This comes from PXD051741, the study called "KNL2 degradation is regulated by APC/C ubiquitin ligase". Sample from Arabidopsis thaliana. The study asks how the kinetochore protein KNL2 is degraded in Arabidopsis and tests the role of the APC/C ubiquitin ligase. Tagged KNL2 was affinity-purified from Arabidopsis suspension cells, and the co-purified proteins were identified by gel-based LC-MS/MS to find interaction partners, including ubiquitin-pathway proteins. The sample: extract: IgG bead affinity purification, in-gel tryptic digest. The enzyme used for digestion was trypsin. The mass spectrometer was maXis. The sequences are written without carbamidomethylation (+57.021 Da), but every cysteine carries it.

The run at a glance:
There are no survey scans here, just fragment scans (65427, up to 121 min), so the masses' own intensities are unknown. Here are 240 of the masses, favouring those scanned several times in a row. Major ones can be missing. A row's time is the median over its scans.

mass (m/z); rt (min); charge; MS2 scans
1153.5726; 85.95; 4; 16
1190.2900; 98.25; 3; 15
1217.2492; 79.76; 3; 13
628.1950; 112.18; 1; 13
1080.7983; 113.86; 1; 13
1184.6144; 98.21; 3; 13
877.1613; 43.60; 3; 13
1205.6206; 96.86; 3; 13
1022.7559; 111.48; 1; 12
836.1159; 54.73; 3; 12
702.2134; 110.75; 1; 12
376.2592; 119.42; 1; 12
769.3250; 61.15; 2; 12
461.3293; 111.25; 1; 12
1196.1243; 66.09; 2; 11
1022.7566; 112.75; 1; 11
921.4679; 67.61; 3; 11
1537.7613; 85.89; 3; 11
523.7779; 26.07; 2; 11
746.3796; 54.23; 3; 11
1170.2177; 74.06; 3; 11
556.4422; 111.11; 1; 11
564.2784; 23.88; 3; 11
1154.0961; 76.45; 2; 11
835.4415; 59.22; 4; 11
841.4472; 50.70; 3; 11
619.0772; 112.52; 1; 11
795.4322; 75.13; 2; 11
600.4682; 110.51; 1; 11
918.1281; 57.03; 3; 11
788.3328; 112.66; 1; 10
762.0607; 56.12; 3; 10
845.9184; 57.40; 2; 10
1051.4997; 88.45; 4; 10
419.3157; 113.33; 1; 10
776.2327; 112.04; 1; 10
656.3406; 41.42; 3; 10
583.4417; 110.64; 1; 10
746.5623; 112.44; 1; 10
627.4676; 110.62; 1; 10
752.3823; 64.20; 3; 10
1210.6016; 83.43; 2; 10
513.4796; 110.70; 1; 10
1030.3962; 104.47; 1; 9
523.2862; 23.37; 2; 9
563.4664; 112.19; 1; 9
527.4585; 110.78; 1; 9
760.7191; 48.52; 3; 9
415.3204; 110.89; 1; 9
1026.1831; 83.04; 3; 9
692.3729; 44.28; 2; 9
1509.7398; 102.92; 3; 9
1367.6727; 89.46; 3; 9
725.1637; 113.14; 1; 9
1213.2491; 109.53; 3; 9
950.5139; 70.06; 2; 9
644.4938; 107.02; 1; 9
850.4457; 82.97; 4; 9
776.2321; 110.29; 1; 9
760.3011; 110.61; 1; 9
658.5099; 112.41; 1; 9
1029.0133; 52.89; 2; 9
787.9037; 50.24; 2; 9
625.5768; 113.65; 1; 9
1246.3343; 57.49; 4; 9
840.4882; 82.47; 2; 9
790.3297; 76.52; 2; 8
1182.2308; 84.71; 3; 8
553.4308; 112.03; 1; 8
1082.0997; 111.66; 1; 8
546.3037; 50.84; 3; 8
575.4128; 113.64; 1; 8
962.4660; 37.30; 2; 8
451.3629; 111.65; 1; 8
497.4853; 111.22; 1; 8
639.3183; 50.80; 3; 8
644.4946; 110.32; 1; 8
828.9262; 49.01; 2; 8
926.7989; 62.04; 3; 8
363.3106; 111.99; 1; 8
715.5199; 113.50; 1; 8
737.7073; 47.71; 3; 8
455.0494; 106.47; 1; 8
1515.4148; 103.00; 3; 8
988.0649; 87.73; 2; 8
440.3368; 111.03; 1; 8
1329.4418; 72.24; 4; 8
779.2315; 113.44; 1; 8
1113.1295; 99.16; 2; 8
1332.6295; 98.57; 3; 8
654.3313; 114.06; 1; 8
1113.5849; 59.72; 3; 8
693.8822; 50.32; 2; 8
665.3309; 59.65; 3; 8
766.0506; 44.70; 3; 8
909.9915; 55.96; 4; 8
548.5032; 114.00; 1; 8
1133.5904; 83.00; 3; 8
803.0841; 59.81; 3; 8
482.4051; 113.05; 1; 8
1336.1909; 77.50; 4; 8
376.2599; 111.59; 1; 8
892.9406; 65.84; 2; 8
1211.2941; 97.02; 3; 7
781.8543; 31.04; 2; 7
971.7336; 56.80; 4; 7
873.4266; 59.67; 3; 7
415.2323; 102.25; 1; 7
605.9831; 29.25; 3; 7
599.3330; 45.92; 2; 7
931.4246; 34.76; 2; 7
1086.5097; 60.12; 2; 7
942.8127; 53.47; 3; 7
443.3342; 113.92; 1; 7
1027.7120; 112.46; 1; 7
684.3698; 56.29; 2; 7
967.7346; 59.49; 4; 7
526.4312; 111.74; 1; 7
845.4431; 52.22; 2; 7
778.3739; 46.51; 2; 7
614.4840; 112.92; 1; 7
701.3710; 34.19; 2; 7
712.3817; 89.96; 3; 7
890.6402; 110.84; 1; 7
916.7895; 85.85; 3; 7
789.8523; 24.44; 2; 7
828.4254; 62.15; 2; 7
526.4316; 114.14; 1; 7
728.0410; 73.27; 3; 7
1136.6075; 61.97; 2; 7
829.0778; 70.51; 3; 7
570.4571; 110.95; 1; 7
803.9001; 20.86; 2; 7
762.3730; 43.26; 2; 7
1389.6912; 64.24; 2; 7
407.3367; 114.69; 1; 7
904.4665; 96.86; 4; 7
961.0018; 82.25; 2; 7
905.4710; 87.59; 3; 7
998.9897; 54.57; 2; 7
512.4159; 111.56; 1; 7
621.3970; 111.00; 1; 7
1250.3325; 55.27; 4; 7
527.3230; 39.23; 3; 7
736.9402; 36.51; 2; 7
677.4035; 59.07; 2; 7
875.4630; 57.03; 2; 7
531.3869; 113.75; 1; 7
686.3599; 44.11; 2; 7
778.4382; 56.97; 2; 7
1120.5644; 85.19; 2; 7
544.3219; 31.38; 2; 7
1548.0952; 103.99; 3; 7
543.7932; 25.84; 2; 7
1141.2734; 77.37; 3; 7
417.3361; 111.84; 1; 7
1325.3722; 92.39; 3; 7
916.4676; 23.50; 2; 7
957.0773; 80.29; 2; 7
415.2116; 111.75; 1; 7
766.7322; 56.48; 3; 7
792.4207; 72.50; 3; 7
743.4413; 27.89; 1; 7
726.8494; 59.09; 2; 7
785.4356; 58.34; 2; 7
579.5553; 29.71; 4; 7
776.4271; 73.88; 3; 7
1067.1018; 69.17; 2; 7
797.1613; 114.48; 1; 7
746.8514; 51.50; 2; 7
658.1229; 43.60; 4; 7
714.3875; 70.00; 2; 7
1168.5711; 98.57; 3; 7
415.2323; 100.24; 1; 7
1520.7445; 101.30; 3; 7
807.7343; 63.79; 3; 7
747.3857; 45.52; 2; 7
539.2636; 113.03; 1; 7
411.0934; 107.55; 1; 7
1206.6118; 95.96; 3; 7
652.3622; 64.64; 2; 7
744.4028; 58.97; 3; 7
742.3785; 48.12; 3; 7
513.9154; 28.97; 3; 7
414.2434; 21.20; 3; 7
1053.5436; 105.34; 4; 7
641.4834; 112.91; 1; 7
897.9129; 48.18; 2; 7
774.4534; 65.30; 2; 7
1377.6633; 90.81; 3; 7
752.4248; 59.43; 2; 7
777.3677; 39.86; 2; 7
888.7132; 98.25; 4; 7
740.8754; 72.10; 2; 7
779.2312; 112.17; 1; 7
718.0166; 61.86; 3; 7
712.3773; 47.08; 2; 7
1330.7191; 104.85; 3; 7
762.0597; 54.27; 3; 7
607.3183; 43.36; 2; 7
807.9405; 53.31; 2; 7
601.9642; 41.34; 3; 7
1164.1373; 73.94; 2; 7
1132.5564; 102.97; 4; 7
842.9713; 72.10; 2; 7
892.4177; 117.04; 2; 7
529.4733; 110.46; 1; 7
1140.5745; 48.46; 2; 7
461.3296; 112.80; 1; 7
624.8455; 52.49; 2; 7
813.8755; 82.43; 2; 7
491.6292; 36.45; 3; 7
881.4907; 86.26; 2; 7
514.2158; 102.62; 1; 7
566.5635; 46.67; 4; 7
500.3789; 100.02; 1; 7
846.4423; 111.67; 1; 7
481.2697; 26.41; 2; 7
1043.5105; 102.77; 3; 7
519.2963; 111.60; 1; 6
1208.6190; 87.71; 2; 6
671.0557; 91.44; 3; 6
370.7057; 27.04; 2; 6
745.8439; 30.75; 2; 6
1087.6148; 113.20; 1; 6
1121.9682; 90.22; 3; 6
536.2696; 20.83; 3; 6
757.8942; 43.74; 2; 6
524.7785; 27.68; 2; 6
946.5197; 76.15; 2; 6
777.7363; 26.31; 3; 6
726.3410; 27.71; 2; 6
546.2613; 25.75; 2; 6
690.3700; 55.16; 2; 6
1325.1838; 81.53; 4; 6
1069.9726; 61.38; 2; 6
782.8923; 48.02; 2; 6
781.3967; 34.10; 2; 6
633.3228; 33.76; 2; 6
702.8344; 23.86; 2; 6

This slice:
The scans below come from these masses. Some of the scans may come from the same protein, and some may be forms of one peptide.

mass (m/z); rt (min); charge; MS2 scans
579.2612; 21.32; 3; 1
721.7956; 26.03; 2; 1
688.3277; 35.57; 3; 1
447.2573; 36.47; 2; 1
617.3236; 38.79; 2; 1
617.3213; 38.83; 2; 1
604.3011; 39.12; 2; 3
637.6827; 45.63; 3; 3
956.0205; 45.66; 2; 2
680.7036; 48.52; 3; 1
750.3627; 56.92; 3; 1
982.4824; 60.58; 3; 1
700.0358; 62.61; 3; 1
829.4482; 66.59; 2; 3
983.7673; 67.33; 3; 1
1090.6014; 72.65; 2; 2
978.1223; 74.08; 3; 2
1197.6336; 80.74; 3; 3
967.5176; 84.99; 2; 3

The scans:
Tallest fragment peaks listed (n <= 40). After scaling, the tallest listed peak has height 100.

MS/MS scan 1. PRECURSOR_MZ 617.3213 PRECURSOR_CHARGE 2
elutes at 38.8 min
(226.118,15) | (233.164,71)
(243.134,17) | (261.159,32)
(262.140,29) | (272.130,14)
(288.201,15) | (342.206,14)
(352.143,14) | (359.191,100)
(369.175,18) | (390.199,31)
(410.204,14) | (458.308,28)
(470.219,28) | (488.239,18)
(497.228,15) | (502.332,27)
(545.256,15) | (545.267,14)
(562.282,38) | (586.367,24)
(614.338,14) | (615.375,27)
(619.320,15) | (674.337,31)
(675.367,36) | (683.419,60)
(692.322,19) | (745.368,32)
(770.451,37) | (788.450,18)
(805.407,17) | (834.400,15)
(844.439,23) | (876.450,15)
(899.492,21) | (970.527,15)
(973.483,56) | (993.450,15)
Assignment: FIEVASVEPDK
Confidence: 99%
Explained peaks: 262.140 = y2 | 359.191 = y3 | 488.239 = y4 | 674.337 = y6 | 745.368 = y7 | 844.439 = y8 | 973.483 = y9 | 261.159 = b2 | 390.199 = b3 | 470.219 = y4-H2O | 233.164 = a2 | 243.134 = internal IE
Likely interfering peptide: YKEAAELAAESPQGILR [z=3] - 288.201 = y2 | 458.308 = y4 | 586.367 = y5 | 683.419 = y6 | 692.322 = b6 | 770.451 = y7 | 805.407 = b7 | 876.450 = b8 | 899.492 = y8 | 970.527 = y9

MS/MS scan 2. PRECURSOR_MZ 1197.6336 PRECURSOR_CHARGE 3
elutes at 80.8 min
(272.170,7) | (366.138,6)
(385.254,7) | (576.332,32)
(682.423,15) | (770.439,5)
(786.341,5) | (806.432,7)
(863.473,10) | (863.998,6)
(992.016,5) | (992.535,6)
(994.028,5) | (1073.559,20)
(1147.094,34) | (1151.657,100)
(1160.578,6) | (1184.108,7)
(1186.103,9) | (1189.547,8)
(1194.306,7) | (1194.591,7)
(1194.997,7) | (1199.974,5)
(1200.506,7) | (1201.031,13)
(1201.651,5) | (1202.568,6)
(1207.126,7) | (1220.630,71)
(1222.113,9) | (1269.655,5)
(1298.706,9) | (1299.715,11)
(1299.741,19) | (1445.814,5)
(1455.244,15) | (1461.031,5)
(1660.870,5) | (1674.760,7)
Assignment: FIEVASVEPDKQVVALADAYFFPPFQPSLLPR
Confidence: 90%
Explained peaks: 272.170 = y2 | 385.254 = y3 | 682.423 = y6 | 1151.657 = y10 | 576.332 = y10(2+) | 1298.706 = y11 | 1445.814 = y12 | 863.473 = b16(2+) | 992.016 = b19(2+) | 1073.559 = b20(2+) | 1147.094 = b21(2+) | 1220.630 = b22(2+) | 1455.244 = b26(2+) | 1299.715 = y11 iso1

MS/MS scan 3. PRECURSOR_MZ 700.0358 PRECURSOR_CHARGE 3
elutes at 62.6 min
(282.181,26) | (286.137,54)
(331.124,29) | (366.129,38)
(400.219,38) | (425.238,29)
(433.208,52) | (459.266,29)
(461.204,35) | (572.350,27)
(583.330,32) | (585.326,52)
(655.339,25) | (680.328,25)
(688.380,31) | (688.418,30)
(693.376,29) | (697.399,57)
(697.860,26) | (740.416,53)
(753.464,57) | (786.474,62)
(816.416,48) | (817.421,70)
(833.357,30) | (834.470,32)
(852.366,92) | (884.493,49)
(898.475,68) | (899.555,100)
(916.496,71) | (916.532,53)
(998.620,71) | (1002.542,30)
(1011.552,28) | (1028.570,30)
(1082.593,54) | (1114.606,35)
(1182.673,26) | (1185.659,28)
Assignment: SNETSVWIVALSEVHAVTR
Confidence: 90%
Explained peaks: 583.330 = y5 | 898.475 = y8 | 1011.552 = y9 | 1082.593 = y10 | 884.493 = y16(2+) | 331.124 = b3

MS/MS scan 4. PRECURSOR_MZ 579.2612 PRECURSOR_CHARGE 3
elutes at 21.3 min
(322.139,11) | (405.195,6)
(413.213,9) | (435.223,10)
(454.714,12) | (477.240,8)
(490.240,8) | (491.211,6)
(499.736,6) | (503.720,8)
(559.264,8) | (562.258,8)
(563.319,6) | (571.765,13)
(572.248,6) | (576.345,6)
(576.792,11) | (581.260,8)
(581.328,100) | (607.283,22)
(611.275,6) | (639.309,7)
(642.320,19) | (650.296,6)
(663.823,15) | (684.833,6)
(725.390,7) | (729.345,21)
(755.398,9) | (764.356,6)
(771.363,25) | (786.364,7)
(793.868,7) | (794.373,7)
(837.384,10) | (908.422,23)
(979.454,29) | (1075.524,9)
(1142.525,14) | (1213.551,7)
Assignment: GENNVHNNAFYAEEK
Confidence: 60%
Competing matches: another sequence or form (prob. 40%)
Explained peaks: 405.195 = y3 | 639.309 = y5 | 786.364 = y6

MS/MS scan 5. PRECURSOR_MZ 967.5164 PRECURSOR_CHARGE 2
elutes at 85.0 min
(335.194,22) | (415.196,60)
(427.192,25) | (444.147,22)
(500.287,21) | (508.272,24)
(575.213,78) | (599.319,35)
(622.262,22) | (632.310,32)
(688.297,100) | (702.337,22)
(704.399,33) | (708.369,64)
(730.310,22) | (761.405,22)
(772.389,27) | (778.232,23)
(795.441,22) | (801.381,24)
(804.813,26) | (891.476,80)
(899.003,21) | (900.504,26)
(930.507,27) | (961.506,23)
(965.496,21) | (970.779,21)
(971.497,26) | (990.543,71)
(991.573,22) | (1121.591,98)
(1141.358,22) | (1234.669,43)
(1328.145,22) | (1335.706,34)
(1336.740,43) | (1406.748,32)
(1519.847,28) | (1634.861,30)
Assignment: WLDLATLMVTSADLVSAK
Confidence: 90%
Explained peaks: 891.476 = y9 | 990.543 = y10 | 1121.591 = y11 | 1234.669 = y12 | 1335.706 = y13 | 1406.748 = y14 | 1519.847 = y15 | 1634.861 = y16 | 415.196 = b3 | 599.319 = b5 | 795.441 = b7-H2O

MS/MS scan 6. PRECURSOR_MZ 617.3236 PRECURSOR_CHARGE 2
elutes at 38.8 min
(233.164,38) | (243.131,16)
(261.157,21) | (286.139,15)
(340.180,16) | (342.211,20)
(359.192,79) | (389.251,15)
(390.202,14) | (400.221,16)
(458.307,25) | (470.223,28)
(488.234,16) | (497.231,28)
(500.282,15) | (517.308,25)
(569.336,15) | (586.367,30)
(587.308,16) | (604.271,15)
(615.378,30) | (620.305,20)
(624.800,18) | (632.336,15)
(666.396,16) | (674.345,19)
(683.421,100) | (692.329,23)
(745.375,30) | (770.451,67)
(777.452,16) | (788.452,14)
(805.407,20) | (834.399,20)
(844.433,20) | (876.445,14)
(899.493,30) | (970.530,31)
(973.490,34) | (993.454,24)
The same precursor as scan 1 and at about the same time. Shared peaks include that scan's b2, b3, y3, y4, y6, y7, y8 and y9.
Assignment: FIEVASVEPDK
Confidence: 99%
Explained peaks: 359.192 = y3 | 488.234 = y4 | 587.308 = y5 | 674.345 = y6 | 745.375 = y7 | 844.433 = y8 | 973.490 = y9 | 261.157 = b2 | 390.202 = b3 | 470.223 = y4-H2O | 233.164 = a2
Likely interfering peptide: YKEAAELAAESPQGILR [z=3] - 458.307 = y4 | 586.367 = y5 | 683.421 = y6 | 692.329 = b6 | 770.451 = y7 | 805.407 = b7 | 876.445 = b8 | 899.493 = y8 | 970.530 = y9

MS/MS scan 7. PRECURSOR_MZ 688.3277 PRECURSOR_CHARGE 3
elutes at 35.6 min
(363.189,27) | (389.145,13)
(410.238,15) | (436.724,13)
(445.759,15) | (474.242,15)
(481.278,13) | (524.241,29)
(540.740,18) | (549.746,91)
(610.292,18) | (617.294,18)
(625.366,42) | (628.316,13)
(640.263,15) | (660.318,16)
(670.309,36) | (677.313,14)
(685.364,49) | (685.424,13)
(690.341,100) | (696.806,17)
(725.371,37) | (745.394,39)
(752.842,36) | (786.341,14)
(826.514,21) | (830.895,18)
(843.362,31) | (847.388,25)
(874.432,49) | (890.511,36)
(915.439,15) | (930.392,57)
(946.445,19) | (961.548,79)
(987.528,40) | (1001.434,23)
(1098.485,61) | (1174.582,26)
Assignment: YAPDEKFPGGEFPNQNPR
Confidence: 60%
Competing matches: another sequence or form (prob. 40%)
Explained peaks: 628.316 = y5 | 725.371 = y6 | 363.189 = y6(2+) | 436.724 = y7(2+) | 610.292 = y16(3+) | 1098.485 = y10-NH3 | 549.746 = y10-NH3(2+)

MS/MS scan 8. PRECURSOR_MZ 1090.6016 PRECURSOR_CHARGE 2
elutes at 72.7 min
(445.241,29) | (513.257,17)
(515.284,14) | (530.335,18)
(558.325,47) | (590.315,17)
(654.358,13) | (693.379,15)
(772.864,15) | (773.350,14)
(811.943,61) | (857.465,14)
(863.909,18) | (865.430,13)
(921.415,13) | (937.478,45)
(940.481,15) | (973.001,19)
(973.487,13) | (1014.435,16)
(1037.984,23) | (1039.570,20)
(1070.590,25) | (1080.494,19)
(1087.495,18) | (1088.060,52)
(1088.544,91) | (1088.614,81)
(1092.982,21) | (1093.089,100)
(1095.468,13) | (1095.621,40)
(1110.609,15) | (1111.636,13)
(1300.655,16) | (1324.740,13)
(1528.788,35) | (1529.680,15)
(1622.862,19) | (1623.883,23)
Assignment: (ac)-VFVGLPTTGGVAPAPAIAATEAK
Confidence: 40%
Competing matches: another sequence or form (prob. 60%)
Explained peaks: 590.315 = y6 | 1039.570 = y11 | 1110.609 = y12 | 1622.862 = y18 | 811.943 = y18(2+) | 445.241 = b4 | 558.325 = b5 | 857.465 = b8 | 1070.590 = b11 | 530.335 = a5

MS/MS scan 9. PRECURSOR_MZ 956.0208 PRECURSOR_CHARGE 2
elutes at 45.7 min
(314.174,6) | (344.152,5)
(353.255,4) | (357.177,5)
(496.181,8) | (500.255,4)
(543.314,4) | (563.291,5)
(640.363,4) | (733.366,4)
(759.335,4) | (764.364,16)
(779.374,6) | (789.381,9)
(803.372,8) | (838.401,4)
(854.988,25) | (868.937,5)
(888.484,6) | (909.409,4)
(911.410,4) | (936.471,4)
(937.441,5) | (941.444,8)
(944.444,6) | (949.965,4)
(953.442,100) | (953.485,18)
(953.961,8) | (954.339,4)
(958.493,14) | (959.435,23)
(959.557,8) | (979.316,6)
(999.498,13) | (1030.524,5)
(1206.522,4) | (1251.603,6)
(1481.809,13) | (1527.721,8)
Assignment: SDVKPLQIIQPEGPSFR
Confidence: 90%
Explained peaks: 563.291 = y5 | 789.381 = y7 | 1030.524 = y9 | 1481.809 = y13 | 854.988 = y15(2+) | 640.363 = b6

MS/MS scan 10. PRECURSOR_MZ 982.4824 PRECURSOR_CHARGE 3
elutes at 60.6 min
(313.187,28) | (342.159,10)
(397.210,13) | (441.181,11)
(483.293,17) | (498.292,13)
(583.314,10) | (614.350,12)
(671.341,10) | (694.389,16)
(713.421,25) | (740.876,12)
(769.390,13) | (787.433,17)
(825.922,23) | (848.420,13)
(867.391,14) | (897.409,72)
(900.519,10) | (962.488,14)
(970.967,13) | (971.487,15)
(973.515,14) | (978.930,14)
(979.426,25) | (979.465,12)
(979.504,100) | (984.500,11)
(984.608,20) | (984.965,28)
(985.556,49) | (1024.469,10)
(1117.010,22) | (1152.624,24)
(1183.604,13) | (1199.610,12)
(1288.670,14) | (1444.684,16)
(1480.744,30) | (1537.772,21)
Assignment: VVSSQVIPDVQPPMDAAEYAECEAIVK
Confidence: 60%
Competing matches: another sequence or form (prob. 40%)
Explained peaks: 848.420 = y7 | 897.409 = y16(2+) | 1117.010 = y20(2+) | 713.421 = b7 | 1152.624 = b11 | 583.314 = b6-NH3 | 441.181 = internal PPMD

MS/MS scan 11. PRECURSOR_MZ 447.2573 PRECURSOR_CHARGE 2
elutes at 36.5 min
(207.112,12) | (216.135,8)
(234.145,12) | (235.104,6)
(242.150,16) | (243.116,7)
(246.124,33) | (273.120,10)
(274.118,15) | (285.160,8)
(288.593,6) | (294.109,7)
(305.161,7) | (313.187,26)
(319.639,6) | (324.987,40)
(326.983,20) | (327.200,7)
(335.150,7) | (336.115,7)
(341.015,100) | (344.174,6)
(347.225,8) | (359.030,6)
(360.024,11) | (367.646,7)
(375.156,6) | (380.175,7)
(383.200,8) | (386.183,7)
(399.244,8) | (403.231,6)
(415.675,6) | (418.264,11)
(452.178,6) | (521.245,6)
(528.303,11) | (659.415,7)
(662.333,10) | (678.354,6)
Assignment: SFLQAISK
Confidence: 65%
Competing matches: another sequence or form (prob. 35%)
Explained peaks: 234.145 = y2 | 347.225 = y3 | 418.264 = y4 | 659.415 = y6 | 235.104 = b2 | 216.135 = y2-H2O | 528.303 = y5-H2O | 207.112 = a2

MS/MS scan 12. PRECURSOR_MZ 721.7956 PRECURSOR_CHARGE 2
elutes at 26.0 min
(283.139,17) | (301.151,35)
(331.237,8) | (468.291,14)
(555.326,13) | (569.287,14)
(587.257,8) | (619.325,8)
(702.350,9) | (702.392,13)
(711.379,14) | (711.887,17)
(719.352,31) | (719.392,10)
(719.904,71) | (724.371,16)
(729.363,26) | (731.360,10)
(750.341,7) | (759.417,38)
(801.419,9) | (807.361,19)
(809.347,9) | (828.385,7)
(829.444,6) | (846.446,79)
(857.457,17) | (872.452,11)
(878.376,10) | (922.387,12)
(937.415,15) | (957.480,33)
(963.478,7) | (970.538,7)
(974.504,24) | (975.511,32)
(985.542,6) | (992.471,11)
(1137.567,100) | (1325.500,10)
Assignment: TDSDSPMENGYAR
Confidence: 60%
Competing matches: another sequence or form (prob. 40%)
Explained peaks: 937.415 = y8

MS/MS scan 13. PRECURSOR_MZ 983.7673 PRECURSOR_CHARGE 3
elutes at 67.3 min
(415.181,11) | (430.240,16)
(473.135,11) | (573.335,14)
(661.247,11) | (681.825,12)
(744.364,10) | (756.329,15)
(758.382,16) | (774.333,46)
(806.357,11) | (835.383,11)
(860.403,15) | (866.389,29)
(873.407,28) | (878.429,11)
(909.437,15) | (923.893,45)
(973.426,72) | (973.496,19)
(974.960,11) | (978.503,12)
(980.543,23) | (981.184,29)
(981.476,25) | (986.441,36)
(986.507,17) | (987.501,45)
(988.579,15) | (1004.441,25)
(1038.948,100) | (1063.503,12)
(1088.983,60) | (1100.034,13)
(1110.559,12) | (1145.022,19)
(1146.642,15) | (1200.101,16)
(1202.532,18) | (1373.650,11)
Assignment: GIEDMDLVMVDPWCVGYHSEADAPSR
Confidence: 90%
Explained peaks: 430.240 = y4 | 923.893 = y16(2+) | 973.426 = y17(2+) | 1038.948 = y18(2+) | 1145.022 = y20(2+) | 1202.532 = y21(2+) | 415.181 = b4 | 661.247 = b6 | 774.333 = b7 | 873.407 = b8 | 1004.441 = b9 | 756.329 = b7-H2O

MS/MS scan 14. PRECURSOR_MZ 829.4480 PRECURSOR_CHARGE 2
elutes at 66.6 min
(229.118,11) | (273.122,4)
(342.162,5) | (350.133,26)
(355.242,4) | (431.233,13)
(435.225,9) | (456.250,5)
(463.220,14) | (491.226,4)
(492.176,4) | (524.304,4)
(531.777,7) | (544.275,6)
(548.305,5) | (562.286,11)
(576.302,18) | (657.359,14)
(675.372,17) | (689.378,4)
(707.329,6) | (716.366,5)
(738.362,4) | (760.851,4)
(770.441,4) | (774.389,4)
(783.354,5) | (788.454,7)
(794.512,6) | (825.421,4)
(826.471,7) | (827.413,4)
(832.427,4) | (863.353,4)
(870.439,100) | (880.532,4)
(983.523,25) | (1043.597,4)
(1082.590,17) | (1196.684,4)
Assignment: SFDLIVLPGGLN(deam)GAQR
Confidence: 90%
Explained peaks: 431.233 = y4 | 716.366 = y7 | 870.439 = y9 | 983.523 = y10 | 1082.590 = y11 | 350.133 = b3 | 463.220 = b4 | 576.302 = b5 | 675.372 = b6 | 788.454 = b7 | 657.359 = b6-H2O | 770.441 = b7-H2O | 435.225 = a4 | 548.305 = a5 | 229.118 = internal DL

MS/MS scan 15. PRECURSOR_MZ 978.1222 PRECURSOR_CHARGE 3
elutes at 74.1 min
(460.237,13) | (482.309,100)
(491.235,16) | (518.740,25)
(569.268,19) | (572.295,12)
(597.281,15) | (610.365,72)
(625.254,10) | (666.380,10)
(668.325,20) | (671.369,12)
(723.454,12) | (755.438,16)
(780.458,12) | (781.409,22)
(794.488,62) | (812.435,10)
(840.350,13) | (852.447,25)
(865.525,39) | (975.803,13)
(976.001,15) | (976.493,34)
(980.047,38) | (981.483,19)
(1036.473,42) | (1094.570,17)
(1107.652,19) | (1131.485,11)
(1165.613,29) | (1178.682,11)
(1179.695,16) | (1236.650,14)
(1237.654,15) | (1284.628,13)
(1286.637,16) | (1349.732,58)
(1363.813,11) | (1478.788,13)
Assignment: VSNSALVSAFMTELETDTPVSQGDYDR
Confidence: 90%
Explained peaks: 625.254 = y5 | 840.350 = y7 | 1036.473 = y9 | 518.740 = y9(2+) | 569.268 = y10(2+) | 1131.485 = y20(2+) | 572.295 = b6 | 671.369 = b7 | 976.493 = b10

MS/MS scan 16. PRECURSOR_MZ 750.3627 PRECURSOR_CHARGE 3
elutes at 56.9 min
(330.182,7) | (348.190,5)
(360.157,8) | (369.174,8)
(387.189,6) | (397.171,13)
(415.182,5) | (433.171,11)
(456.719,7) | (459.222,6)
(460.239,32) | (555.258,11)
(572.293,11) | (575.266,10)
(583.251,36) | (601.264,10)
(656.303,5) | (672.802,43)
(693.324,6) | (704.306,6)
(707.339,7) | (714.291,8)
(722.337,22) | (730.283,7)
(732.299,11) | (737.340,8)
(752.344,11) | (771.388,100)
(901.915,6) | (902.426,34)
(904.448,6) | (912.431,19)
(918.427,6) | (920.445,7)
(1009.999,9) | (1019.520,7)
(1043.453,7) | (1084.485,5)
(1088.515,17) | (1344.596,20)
Assignment: LSFVEMVVPYGDPNEPHYR
Confidence: 90%
Explained peaks: 572.293 = y4 | 912.431 = y7 | 456.719 = y7(2+) | 1084.485 = y9 | 1344.596 = y11 | 672.802 = y11(2+) | 722.337 = y12(2+) | 901.915 = y15(2+) | 348.190 = b3 | 707.339 = b6 | 330.182 = b3-H2O | 360.157 = internal VEM | 433.171 = internal PYGD

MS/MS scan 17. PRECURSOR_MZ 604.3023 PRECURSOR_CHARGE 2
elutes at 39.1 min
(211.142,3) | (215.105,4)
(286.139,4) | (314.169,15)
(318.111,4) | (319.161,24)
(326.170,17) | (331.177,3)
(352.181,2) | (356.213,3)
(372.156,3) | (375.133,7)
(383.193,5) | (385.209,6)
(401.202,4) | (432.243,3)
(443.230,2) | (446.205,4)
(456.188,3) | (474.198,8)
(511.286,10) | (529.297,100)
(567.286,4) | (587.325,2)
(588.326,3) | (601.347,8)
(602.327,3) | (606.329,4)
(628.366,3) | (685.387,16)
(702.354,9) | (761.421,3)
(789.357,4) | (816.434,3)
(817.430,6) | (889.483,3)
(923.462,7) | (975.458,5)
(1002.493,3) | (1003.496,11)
Assignment: not identified

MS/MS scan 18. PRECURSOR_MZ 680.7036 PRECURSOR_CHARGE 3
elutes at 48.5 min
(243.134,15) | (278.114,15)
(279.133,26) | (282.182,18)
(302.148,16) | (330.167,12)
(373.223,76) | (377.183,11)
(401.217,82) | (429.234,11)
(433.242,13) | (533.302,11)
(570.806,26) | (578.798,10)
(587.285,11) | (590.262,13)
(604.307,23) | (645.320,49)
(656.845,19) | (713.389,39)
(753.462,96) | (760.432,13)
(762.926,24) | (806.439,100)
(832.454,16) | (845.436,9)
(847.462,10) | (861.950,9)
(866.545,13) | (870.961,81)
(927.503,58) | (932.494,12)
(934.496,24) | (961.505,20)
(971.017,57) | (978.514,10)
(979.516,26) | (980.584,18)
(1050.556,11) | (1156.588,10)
Assignment: VSLESVIRPVDSLPDNTAK
Confidence: 99%
Explained peaks: 433.242 = y4 | 645.320 = y6 | 845.436 = y8 | 1156.588 = y11 | 578.798 = y11(2+) | 656.845 = y12(2+) | 713.389 = y13(2+) | 762.926 = y14(2+) | 806.439 = y15(2+) | 870.961 = y16(2+) | 927.503 = y17(2+) | 971.017 = y18(2+) | 429.234 = b4 | 861.950 = y16-H2O(2+) | 282.182 = b3-H2O | 243.134 = internal LE | 330.167 = internal SLE

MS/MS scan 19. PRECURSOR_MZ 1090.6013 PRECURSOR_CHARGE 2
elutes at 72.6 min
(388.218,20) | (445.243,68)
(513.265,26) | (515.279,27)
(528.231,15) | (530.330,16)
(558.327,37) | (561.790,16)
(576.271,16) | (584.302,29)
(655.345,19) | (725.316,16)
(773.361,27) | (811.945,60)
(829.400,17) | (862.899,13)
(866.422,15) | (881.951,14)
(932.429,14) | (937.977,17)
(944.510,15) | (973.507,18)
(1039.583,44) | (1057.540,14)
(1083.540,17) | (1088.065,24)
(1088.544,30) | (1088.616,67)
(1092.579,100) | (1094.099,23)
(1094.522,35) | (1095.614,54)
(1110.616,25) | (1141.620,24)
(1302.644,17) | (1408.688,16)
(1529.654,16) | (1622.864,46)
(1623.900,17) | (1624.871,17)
Assignment: (ac)-VFVGLPTTGGVAPAPAIAATEAK
Confidence: 40%
Competing matches: another sequence or form (prob. 60%)
Explained peaks: 1039.583 = y11 | 1110.616 = y12 | 1622.864 = y18 | 811.945 = y18(2+) | 388.218 = b3 | 445.243 = b4 | 558.327 = b5 | 1141.620 = b12 | 530.330 = a5 | 513.265 = internal PTTGGV

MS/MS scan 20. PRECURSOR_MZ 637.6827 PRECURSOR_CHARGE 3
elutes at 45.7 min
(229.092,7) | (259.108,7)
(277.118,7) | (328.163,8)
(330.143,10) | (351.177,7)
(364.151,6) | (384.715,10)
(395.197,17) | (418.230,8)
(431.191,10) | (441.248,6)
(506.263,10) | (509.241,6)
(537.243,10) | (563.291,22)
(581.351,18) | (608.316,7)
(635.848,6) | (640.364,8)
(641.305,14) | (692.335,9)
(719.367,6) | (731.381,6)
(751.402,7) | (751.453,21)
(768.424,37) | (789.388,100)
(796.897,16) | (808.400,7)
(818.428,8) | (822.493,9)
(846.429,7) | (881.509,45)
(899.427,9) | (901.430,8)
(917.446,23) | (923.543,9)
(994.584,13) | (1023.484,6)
Same neutral mass as scan 9, at another charge and at about the same time. The peaks in common include that scan's b6, y5 and y7.
Assignment: SDVKPLQIIQPEGPSFR
Confidence: 99%
Explained peaks: 563.291 = y5 | 692.335 = y6 | 789.388 = y7 | 395.197 = y7(2+) | 917.446 = y8 | 640.364 = b6 | 768.424 = b7 | 384.715 = b7(2+) | 881.509 = b8 | 994.584 = b9 | 751.402 = b7-NH3

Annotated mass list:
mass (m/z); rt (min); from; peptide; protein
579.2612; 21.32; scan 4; GENNVHNNAFYAEEK (uncertain); CuAOzeta, if the peptide is right
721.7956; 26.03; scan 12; TDSDSPMENGYAR (uncertain); CuAOzeta, if the peptide is right
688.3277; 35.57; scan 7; YAPDEKFPGGEFPNQNPR (uncertain); CuAOzeta, if the peptide is right
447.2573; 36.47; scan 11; SFLQAISK (uncertain); TIF3H1, if the peptide is right
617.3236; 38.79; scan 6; FIEVASVEPDK; CuAOzeta
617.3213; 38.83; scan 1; FIEVASVEPDK; CuAOzeta
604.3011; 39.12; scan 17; no label; -
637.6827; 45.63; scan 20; SDVKPLQIIQPEGPSFR; CuAOzeta
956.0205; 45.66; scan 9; SDVKPLQIIQPEGPSFR; CuAOzeta
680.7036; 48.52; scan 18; VSLESVIRPVDSLPDNTAK; a variant or close relative of CuAOzeta
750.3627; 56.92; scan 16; LSFVEMVVPYGDPNEPHYR; CuAOzeta
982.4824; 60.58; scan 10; VVSSQVIPDVQPPMDAAEYAECEAIVK (uncertain); CuAOzeta, if the peptide is right
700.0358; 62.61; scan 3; SNETSVWIVALSEVHAVTR; CuAOzeta
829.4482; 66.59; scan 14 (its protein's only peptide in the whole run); SFDLIVLPGGLN(deam)GAQR; DJ1A (rests on one peptide)
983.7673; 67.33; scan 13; GIEDMDLVMVDPWCVGYHSEADAPSR; CuAOzeta
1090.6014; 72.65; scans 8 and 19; (ac)-VFVGLPTTGGVAPAPAIAATEAK (only a guess); MPT3, if the peptide is right
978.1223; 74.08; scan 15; VSNSALVSAFMTELETDTPVSQGDYDR; TIF3H1
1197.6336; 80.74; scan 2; FIEVASVEPDKQVVALADAYFFPPFQPSLLPR; CuAOzeta
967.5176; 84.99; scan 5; WLDLATLMVTSADLVSAK; Eukaryotic translation initiation factor 3 subunit M (A0A7G2F7U5)

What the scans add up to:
- Scans 1, 2, 3, 6, 9, 13, 16, 18 and 20: 7 peptides of Amine oxidase [copper-containing] zeta, peroxisomal (CuAOzeta, Q8L866) or of its close relatives. Scans 4, 7, 10 and 12 may belong here too.